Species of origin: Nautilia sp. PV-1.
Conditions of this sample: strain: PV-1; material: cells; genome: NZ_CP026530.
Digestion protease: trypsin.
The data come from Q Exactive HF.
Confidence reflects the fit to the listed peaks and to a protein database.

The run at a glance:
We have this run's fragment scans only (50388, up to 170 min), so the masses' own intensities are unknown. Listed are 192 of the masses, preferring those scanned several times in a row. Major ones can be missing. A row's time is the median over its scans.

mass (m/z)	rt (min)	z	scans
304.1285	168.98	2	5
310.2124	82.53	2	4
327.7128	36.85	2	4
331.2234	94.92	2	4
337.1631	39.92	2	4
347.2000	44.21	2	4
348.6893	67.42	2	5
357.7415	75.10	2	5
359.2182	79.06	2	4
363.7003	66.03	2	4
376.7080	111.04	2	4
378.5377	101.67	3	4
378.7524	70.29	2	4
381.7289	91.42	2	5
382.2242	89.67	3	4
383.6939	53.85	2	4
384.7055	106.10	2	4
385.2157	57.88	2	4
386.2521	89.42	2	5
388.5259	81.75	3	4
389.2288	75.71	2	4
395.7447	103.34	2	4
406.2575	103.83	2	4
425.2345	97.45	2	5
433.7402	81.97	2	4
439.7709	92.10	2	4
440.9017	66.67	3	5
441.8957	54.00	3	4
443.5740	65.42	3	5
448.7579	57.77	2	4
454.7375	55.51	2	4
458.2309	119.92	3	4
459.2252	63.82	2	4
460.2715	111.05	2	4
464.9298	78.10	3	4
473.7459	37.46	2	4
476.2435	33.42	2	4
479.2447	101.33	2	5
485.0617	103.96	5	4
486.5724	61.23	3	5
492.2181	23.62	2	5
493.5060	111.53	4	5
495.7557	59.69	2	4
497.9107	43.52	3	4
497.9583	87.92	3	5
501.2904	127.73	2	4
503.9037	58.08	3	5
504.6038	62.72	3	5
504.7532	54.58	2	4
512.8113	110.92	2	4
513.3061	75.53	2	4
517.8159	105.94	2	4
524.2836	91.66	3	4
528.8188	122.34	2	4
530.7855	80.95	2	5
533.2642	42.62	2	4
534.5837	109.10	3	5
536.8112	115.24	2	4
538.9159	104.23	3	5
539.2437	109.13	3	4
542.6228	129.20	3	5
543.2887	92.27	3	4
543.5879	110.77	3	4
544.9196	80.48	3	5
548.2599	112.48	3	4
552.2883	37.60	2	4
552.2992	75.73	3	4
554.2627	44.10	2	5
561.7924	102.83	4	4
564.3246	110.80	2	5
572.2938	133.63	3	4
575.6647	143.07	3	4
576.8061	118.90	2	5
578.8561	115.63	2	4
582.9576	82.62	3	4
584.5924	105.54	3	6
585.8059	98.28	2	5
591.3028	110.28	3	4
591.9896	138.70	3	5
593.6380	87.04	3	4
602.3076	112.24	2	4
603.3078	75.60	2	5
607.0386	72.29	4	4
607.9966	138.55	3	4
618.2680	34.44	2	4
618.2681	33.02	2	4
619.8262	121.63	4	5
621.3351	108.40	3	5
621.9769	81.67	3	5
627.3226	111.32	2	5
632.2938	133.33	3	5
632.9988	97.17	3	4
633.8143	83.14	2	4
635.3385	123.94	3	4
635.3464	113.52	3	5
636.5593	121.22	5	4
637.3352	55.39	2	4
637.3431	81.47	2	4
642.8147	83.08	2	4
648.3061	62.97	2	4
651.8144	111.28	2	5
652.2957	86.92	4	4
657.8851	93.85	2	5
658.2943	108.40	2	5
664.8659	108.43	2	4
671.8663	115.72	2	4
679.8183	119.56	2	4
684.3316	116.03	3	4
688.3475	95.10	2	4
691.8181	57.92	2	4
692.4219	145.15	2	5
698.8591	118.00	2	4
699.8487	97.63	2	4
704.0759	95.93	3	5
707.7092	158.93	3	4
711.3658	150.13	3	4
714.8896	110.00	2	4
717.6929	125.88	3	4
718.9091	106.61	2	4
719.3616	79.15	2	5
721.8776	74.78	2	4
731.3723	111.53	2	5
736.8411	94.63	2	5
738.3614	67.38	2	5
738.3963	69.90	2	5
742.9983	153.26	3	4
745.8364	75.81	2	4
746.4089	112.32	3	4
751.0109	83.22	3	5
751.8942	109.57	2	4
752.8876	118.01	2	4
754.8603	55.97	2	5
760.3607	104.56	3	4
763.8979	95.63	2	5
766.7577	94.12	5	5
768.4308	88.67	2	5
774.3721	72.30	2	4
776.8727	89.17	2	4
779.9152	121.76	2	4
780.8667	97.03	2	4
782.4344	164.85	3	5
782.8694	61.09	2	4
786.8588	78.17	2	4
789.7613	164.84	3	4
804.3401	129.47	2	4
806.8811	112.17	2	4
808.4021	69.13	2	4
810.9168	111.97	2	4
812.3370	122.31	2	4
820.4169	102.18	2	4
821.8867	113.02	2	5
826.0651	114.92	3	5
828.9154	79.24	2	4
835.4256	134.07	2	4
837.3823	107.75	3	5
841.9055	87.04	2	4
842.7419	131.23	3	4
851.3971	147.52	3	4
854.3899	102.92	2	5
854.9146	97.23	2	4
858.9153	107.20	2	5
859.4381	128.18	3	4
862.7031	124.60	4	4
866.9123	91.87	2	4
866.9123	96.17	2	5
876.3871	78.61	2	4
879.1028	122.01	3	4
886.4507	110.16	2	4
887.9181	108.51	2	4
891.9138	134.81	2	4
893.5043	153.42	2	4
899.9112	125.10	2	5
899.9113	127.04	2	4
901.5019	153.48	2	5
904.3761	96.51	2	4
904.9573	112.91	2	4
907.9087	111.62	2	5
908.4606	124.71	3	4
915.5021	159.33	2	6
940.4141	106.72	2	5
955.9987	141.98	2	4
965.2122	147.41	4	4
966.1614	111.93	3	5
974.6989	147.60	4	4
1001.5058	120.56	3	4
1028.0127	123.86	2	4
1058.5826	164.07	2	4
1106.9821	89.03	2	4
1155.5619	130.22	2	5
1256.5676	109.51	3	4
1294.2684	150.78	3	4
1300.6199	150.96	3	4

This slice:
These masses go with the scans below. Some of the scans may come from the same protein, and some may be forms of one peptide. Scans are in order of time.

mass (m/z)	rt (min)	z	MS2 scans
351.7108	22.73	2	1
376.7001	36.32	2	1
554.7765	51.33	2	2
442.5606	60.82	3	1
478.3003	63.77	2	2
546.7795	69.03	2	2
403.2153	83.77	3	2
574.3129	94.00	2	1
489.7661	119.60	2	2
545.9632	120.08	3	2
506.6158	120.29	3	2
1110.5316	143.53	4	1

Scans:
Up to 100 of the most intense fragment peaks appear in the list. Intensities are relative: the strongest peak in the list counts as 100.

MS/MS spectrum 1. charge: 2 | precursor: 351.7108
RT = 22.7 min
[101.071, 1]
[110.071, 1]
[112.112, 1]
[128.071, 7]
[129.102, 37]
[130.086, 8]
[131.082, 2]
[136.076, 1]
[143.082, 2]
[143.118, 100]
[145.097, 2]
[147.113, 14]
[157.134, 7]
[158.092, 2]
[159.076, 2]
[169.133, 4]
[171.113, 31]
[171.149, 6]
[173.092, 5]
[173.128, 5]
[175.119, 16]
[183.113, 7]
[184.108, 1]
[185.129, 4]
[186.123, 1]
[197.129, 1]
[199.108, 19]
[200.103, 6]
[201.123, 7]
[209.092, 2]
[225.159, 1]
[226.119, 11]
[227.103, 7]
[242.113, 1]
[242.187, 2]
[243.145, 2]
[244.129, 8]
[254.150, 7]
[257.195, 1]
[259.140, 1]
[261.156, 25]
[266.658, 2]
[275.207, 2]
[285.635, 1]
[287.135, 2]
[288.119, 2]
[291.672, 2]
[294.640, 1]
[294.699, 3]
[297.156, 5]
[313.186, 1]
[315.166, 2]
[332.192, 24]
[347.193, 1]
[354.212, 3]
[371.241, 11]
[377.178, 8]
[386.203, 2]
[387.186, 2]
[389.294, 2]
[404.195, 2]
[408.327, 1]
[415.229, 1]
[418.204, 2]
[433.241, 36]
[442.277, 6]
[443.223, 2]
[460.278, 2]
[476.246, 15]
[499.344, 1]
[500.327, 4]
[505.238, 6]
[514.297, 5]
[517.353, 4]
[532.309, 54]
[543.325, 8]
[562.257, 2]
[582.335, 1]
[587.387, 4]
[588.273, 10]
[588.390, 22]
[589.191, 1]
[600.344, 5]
Ion assignments:
  147.11 y1
  261.16 y2
  332.19 y3
  433.24 y4
  532.31 y5
  266.66 y5++
  171.11 b2
  129.10 y1-H2O
  130.09 y1-NH3
  243.15 y2-H2O
  244.13 y2-NH3
  315.17 y3-NH3
  415.23 y4-H2O
  514.30 y5-H2O
  143.12 a2
  242.19 a3
  145.10 int(TA-CO)
  173.09 int(TA)
  173.13 int(VT-CO)
  183.11 int(VT-H2O)
  201.12 int(VT)
  287.14 int(TAN)
  386.20 int(VTAN)
Best candidate: AVVTANK, highly likely

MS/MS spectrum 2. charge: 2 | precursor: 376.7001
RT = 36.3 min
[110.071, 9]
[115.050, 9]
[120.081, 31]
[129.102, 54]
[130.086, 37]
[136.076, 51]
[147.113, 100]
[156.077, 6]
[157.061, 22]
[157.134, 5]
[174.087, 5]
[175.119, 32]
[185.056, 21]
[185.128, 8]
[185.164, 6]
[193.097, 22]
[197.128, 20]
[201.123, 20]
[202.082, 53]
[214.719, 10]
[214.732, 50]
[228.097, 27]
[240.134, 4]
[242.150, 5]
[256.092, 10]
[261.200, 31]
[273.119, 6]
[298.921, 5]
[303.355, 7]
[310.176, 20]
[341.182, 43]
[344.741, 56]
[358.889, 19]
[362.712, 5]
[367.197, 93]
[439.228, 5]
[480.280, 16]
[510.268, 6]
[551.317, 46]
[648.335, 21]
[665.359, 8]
Ion assignments:
  147.11 y1
  310.18 y2
  367.20 y3
  480.28 y4
  551.32 y5
  665.36 y6
  202.08 b2
  273.12 b3
  129.10 y1-H2O
  130.09 y1-NH3
  648.34 y6-NH3
  185.06 b2-NH3
  256.09 b3-NH3
  174.09 a2
  157.13 int(AL-CO)
  185.13 int(AL)
  242.15 int(ALG)
  136.08 imm. Y
Best candidate: SNALGYK, almost certain

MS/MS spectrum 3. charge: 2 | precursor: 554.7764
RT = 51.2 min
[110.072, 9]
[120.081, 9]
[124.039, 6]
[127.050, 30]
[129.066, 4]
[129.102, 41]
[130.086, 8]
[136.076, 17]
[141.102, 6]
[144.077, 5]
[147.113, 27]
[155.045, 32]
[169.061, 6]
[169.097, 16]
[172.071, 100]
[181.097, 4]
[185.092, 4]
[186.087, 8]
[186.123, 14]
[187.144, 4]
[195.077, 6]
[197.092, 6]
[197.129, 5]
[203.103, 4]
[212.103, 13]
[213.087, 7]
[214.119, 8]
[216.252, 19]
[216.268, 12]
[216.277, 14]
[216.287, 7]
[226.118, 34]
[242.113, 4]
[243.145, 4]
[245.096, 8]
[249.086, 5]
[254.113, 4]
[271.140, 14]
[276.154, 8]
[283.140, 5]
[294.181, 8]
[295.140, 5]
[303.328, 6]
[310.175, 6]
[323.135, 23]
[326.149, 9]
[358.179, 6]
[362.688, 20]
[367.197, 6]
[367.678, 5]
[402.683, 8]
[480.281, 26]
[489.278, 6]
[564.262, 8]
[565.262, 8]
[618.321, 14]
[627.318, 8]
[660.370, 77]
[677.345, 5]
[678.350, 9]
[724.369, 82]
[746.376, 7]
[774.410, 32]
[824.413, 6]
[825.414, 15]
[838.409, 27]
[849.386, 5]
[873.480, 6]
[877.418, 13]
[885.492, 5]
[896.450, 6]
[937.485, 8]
Ion assignments:
  147.11 y1
  310.18 y2
  367.20 y3
  480.28 y4
  627.32 y5
  724.37 y6
  362.69 y6++
  838.41 y7
  937.49 y8
  172.07 b2
  271.14 b3
  129.10 y1-H2O
  130.09 y1-NH3
  660.37 y6-CH4SO
  774.41 y7-CH4SO
  873.48 y8-CH4SO
  155.05 b2-NH3
  254.11 b3-NH3
  144.08 a2
  243.15 a3
  358.18 int(PM(+15.99)L)
  136.08 imm. Y
Best candidate: GNVNPM(+15.99)LGYK, almost certain

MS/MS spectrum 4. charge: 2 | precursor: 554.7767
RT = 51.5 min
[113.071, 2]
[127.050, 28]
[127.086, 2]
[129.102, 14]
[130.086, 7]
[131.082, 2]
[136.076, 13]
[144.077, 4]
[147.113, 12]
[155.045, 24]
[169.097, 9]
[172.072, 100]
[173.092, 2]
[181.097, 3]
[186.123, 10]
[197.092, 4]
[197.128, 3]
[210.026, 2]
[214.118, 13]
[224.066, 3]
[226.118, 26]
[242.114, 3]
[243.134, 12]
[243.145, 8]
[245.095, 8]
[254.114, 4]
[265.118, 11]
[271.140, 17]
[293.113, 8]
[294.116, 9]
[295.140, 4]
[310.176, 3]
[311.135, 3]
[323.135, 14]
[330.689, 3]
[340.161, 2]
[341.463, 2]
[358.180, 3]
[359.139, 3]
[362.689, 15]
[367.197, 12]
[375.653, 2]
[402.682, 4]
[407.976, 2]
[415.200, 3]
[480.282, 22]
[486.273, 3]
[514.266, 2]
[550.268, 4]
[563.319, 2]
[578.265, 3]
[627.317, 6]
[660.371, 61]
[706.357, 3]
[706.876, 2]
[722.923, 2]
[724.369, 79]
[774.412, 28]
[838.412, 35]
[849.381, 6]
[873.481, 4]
The same precursor as scan 3 and at about the same time. Shared peaks include scan 3's y1, y2, y3, y4, y5, y6, y6++ and y7.
Ion assignments:
  147.11 y1
  310.18 y2
  367.20 y3
  480.28 y4
  627.32 y5
  724.37 y6
  362.69 y6++
  838.41 y7
  172.07 b2
  271.14 b3
  129.10 y1-H2O
  130.09 y1-NH3
  563.32 y5-CH4SO
  660.37 y6-CH4SO
  330.69 y6-CH4SO++
  774.41 y7-CH4SO
  873.48 y8-CH4SO
  155.05 b2-NH3
  254.11 b3-NH3
  144.08 a2
  243.15 a3
  186.12 int(NV-CO)
  214.12 int(NV)
  245.10 int(PM(+15.99))
  358.18 int(PM(+15.99)L)
  359.14 int(NPM(+15.99))
  415.20 int(PM(+15.99)LG)
  578.27 int(PM(+15.99)LGY)
  136.08 imm. Y
Best candidate: GNVNPM(+15.99)LGYK, almost certain

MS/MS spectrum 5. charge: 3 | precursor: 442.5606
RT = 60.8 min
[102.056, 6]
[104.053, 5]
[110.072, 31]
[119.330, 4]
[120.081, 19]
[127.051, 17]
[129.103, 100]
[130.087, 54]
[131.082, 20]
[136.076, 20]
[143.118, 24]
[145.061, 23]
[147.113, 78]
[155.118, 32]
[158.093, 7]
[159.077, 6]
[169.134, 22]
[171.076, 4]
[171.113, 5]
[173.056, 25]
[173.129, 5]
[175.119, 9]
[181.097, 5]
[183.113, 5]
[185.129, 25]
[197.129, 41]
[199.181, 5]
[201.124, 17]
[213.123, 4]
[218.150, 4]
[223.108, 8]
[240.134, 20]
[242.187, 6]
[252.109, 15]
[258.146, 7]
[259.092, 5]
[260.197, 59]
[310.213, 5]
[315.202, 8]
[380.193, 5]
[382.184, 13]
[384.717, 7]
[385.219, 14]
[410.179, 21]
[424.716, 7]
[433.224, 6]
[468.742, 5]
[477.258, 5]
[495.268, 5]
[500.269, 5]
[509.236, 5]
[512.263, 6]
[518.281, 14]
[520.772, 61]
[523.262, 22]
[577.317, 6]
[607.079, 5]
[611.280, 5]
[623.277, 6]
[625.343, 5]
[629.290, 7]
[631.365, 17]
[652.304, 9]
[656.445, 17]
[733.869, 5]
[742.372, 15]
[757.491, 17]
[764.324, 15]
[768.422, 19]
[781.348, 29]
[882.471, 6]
Ion assignments:
  147.11 y1
  260.20 y2
  518.28 y4
  631.37 y5
  768.42 y6
  384.72 y6++
  882.47 y7
  477.26 y8++
  520.77 y9++
  577.32 y10++
  173.06 b2
  129.10 y1-H2O
  130.09 y1-NH3
  242.19 y2-H2O
  500.27 y4-H2O
  433.22 y7-NH3++
  468.74 y8-NH3++
  512.26 y9-NH3++
  145.06 a2
  258.15 a3
  380.19 int(HIQ(+0.98))
  410.18 int(SANH)
  509.24 int(HIQ(+0.98)E)
  102.06 imm. E
  110.07 imm. H
Best candidate: DGLSANHIQ(+0.98)EIK, almost certain

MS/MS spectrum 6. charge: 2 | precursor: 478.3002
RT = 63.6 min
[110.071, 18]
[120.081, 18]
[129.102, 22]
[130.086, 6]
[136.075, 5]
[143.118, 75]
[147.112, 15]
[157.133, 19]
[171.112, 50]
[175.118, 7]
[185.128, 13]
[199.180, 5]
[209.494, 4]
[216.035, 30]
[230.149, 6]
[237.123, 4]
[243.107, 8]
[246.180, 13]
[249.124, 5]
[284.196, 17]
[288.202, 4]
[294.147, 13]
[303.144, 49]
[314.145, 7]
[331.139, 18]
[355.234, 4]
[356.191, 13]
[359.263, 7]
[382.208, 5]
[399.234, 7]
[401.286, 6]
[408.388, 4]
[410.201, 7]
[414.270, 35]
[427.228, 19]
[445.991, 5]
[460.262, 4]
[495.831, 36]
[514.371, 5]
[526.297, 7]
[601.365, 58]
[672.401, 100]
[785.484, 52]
Ion assignments:
  147.11 y1
  246.18 y2
  359.26 y3
  601.37 y6
  672.40 y7
  785.48 y8
  171.11 b2
  284.20 b3
  355.23 b4
  129.10 y1-H2O
  130.09 y1-NH3
  143.12 a2
  157.13 int(IA-CO)
  185.13 int(IA)
  243.11 int(GGQ)
  314.15 int(AGGQ)
  356.19 int(GGQL)
Best candidate: AVIAGGQLVK, almost certain

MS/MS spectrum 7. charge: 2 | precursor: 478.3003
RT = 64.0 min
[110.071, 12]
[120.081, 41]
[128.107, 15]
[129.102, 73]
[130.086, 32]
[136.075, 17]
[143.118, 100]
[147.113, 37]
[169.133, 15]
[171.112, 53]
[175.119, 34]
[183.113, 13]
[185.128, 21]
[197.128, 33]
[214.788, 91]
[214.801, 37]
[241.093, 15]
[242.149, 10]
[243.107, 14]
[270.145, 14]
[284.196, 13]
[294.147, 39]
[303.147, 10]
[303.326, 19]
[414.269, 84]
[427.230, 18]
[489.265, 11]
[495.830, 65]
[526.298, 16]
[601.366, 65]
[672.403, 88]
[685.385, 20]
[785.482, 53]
The same precursor as scan 6 and at about the same time. Recurring here: scan 6's b2, b3, y1, y6, y7 and y8.
Ion assignments:
  147.11 y1
  601.37 y6
  672.40 y7
  785.48 y8
  171.11 b2
  284.20 b3
  129.10 y1-H2O
  130.09 y1-NH3
  143.12 a2
  242.15 int(IAG)
  243.11 int(GGQ)
Best candidate: AVIAGGQLVK, highly likely

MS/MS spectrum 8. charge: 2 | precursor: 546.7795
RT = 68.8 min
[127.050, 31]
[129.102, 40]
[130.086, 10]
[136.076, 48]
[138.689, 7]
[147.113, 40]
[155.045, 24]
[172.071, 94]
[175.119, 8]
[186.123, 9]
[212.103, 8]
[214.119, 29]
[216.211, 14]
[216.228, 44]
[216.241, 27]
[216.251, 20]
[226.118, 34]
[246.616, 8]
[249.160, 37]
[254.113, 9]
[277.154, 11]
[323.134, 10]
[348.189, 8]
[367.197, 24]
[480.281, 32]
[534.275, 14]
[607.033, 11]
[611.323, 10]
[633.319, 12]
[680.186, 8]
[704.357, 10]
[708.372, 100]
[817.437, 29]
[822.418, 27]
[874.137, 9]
Relative to scan 3, this peptide measures about 15.99 Da lighter. Shared peaks include that scan's b2, y1, y3 and y4. Moved by the same mass: scan 3's y5 to 611.32, y6 to 708.37, y7 to 822.42.
Ion assignments:
  147.11 y1
  367.20 y3
  480.28 y4
  611.32 y5
  708.37 y6
  822.42 y7
  172.07 b2
  129.10 y1-H2O
  130.09 y1-NH3
  155.05 b2-NH3
  254.11 b3-NH3
  186.12 int(NV-CO)
  212.10 int(NP)
  214.12 int(NV)
  136.08 imm. Y
Best candidate: GNVNPMLGYK, almost certain

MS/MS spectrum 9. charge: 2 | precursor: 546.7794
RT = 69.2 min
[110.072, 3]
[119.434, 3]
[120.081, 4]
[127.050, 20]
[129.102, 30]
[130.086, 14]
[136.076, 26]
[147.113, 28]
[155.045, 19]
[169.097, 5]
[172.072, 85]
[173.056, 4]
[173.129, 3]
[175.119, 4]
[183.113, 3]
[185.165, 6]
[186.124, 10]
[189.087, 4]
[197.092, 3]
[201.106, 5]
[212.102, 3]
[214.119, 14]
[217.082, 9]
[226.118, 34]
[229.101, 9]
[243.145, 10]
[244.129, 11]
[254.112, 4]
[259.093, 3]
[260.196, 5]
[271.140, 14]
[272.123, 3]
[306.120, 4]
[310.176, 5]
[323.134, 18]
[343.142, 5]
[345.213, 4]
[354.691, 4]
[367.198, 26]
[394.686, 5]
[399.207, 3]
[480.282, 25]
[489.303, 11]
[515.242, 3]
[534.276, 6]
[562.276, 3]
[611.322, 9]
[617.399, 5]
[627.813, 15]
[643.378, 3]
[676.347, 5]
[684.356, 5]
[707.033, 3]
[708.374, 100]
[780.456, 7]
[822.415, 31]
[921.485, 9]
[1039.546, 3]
Same precursor as scan 8 and at about the same time. Recurring here: that scan's b2, y1, y3, y4, y5, y6 and y7.
Ion assignments:
  147.11 y1
  310.18 y2
  367.20 y3
  480.28 y4
  611.32 y5
  708.37 y6
  354.69 y6++
  822.42 y7
  921.49 y8
  172.07 b2
  271.14 b3
  129.10 y1-H2O
  130.09 y1-NH3
  155.05 b2-NH3
  254.11 b3-NH3
  243.15 a3
  186.12 int(NV-CO)
  201.11 int(PM-CO)
  212.10 int(NP)
  214.12 int(NV)
  229.10 int(PM)
  343.14 int(NPM)
  399.21 int(PMLG)
  136.08 imm. Y
Best candidate: GNVNPMLGYK, almost certain

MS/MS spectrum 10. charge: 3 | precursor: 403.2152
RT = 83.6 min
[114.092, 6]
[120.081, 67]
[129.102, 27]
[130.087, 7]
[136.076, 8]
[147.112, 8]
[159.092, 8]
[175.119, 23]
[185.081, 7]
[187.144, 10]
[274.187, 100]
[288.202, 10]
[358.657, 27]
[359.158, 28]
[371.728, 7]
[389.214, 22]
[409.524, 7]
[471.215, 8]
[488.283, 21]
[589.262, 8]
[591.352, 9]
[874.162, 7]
Ion assignments:
  175.12 y1
  274.19 y2
  389.21 y3
  488.28 y4
  359.16 b3
  589.26 b5-H2O
  120.08 imm. F
Best candidate: DKDFTIVDVR, highly likely

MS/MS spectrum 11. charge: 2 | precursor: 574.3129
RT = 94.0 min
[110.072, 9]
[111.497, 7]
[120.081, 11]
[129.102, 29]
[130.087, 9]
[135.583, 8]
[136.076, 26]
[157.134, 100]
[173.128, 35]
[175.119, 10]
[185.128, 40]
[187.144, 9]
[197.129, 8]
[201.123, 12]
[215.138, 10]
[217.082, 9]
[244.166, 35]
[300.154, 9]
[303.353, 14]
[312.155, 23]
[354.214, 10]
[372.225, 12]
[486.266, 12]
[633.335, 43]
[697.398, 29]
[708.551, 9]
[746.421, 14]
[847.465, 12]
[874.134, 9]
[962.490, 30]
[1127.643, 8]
Ion assignments:
  244.17 y2
  633.34 y6
  746.42 y7
  847.47 y8
  962.49 y9
  185.13 b2
  300.15 b3
  129.10 y1-H2O
  130.09 y1-NH3
  157.13 a2
  187.14 int(TI-CO)
  197.13 int(TI-H2O)
  215.14 int(TI)
  217.08 int(DT)
Best candidate: LADTIKGM(+15.99)GPK picked at isotope +1, almost certain

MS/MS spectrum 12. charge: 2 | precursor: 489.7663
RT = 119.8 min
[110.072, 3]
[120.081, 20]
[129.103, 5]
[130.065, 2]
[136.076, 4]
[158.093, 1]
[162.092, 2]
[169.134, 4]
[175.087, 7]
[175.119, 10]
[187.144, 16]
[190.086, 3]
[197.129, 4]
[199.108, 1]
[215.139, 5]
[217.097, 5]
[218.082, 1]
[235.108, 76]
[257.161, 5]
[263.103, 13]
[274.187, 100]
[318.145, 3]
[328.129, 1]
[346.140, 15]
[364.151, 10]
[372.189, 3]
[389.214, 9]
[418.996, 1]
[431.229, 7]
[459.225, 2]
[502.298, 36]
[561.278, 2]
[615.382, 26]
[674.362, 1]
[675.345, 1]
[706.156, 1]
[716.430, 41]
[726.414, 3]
Ion assignments: none
Best candidate: none found

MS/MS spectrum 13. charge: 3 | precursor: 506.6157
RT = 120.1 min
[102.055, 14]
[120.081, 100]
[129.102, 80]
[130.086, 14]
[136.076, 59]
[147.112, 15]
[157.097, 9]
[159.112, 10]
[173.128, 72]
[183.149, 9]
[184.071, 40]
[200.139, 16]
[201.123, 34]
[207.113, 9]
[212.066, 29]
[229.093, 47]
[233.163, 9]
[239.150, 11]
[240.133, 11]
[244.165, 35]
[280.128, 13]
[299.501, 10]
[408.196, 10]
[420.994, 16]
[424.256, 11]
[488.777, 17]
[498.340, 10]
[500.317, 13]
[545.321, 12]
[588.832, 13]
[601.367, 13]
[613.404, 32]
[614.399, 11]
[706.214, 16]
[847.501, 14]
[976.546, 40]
Ion assignments:
  147.11 y1
  244.17 y2
  500.32 y4
  613.40 y5
  847.50 y7
  424.26 y7++
  976.55 y8
  488.78 y8++
  545.32 y9++
  588.83 y10++
  229.09 b2
  129.10 y1-H2O
  130.09 y1-NH3
  212.07 b2-NH3
  173.13 int(IS-CO)
  201.12 int(IS)
  102.06 imm. E
  120.08 imm. F
Best candidate: NNISIESFLQKPK, almost certain

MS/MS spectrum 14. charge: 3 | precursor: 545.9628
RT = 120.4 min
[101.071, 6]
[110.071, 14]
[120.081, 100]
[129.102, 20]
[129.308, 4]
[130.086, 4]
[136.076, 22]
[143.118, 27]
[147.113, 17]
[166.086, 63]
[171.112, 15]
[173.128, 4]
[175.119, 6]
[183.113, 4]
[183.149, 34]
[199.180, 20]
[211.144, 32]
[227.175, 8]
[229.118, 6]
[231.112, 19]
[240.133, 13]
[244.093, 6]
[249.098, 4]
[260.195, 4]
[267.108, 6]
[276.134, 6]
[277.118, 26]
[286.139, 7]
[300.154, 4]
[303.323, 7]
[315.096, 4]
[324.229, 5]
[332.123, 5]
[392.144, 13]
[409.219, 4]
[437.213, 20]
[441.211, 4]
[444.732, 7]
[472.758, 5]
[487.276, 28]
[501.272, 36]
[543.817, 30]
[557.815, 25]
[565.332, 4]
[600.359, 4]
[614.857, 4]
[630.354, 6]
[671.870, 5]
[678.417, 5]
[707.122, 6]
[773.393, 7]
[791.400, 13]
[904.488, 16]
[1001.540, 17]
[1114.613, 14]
Ion assignments:
  166.09 y1
  171.11 b2
  300.15 b3
  437.21 b4
  791.40 b7
  444.73 b8++
  1001.54 b9
  501.27 b9++
  1114.61 b10
  557.82 b10++
  671.87 b12++
  276.13 y2-H2O
  277.12 y2-NH3
  392.14 y3-NH3
  773.39 b7-H2O
  143.12 a2
  409.22 a4
  183.15 int(PI-CO)
  199.18 int(II-CO)
  211.14 int(PI)
  227.18 int(II)
  229.12 int(VE)
  244.09 int(DQ)
  249.10 int(EH-H2O)
  267.11 int(EH)
  324.23 int(PII)
  565.33 int(PKEPI)
  678.42 int(PKEPII)
  101.07 imm. Q
  110.07 imm. H
  120.08 imm. F
Best candidate: AVEHPKEPIILDQF, almost certain

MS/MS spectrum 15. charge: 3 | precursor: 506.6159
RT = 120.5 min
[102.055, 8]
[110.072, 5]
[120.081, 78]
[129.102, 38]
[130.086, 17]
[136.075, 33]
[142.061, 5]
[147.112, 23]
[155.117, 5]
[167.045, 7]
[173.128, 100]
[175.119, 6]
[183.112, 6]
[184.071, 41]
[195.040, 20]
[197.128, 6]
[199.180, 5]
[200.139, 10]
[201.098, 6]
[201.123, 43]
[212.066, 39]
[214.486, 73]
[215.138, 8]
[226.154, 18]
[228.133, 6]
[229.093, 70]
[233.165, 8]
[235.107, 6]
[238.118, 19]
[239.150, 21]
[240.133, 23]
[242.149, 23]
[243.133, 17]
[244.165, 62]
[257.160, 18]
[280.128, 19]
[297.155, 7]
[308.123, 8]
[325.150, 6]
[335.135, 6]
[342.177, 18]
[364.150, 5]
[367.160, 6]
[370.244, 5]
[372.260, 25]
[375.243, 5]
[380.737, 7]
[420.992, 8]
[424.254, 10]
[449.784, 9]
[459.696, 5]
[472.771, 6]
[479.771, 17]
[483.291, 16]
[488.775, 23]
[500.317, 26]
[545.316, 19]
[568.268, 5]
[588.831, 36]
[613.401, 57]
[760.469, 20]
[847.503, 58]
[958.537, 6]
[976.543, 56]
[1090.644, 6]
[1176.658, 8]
Same precursor as scan 13 and at about the same time. Recurring here: that scan's y4, y5, y7, y7++, y8, y8++, y9++ and y10++.
Ion assignments:
  147.11 y1
  244.17 y2
  372.26 y3
  500.32 y4
  613.40 y5
  760.47 y6
  380.74 y6++
  847.50 y7
  424.25 y7++
  976.54 y8
  488.78 y8++
  545.32 y9++
  1176.66 y10
  588.83 y10++
  229.09 b2
  342.18 b3
  129.10 y1-H2O
  130.09 y1-NH3
  226.15 y2-H2O
  483.29 y4-NH3
  242.15 y4-NH3++
  958.54 y8-H2O
  479.77 y8-H2O++
  212.07 b2-NH3
  325.15 b3-NH3
  201.10 a2
  173.13 int(IS-CO)
  183.11 int(IS-H2O)
  200.14 int(NI-CO)
  201.12 int(IS)
  215.14 int(IE-CO)
  228.13 int(NI)
  235.11 int(SF)
  243.13 int(IE)
  257.16 int(QK)
  364.15 int(ESF)
  370.24 int(LQK)
  102.06 imm. E
  120.08 imm. F
Best candidate: NNISIESFLQKPK, almost certain

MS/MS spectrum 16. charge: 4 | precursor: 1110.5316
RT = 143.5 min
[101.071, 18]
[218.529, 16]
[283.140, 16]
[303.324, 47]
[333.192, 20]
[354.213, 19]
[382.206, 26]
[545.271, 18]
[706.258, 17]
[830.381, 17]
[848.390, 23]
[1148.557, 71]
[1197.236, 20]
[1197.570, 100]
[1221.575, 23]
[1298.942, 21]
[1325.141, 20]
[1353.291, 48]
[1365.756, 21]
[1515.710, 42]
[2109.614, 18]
Ion assignments:
  333.19 y2
  1148.56 y9
  1515.71 y12
  1325.14 y22++
  1197.24 y30+++
  283.14 b3
  382.21 b4
  545.27 b5
  848.39 b8
  830.38 b8-H2O
  354.21 a4
  101.07 imm. Q
  1197.57 y30+++ iso1
Best candidate: GPQVYTMAPPKEEMTQSQVSITC(+57.02)MVKGFYPPDIYTEWK picked at isotope +2, about even

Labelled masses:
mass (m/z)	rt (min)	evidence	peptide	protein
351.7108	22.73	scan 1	AVVTANK	Homoserine dehydrogenase (B9L8C8)
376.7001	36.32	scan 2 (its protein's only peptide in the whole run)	SNALGYK	Prokaryotic N-terminal methylation motif domain protein (B9L5Y3) (rests on one peptide)
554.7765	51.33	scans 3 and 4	GNVNPM(+15.99)LGYK	Homoserine dehydrogenase (B9L8C8)
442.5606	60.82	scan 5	DGLSANHIQ(+0.98)EIK	Homoserine dehydrogenase (B9L8C8)
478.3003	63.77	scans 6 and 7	AVIAGGQLVK	Rhodanese domain-containing protein (B9L8N8)
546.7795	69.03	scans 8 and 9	GNVNPMLGYK	Homoserine dehydrogenase (B9L8C8)
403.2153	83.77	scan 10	DKDFTIVDVR	Rhodanese domain-containing protein (B9L8N8)
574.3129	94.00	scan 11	LADTIKGM(+15.99)GPK picked at isotope +1	Rhodanese domain-containing protein (B9L8N8)
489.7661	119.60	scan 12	unassigned	-
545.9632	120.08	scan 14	AVEHPKEPIILDQF	Rhodanese domain-containing protein (B9L8N8)
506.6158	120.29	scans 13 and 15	NNISIESFLQKPK	Homoserine dehydrogenase (B9L8C8)
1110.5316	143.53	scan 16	GPQVYTMAPPKEEMTQSQVSITC(+57.02)MVKGFYPPDIYTEWK picked at isotope +2 (uncertain)	-

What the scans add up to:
- Scans 1, 3, 4, 5, 8, 9, 13 and 15: 4 peptides of Homoserine dehydrogenase (NAMH_0468, B9L8C8, Nautilia profundicola). These scans cover residues 94-100, 136-147, 311-320 and 363-375 of its 417 residues.
- Scans 6, 7, 10, 11 and 14: 4 peptides of Rhodanese domain-containing protein (NAMH_0579, B9L8N8, Nautilia profundicola). These scans cover residues 24-34, 64-73, 121-130 and 172-185 of its 185 residues.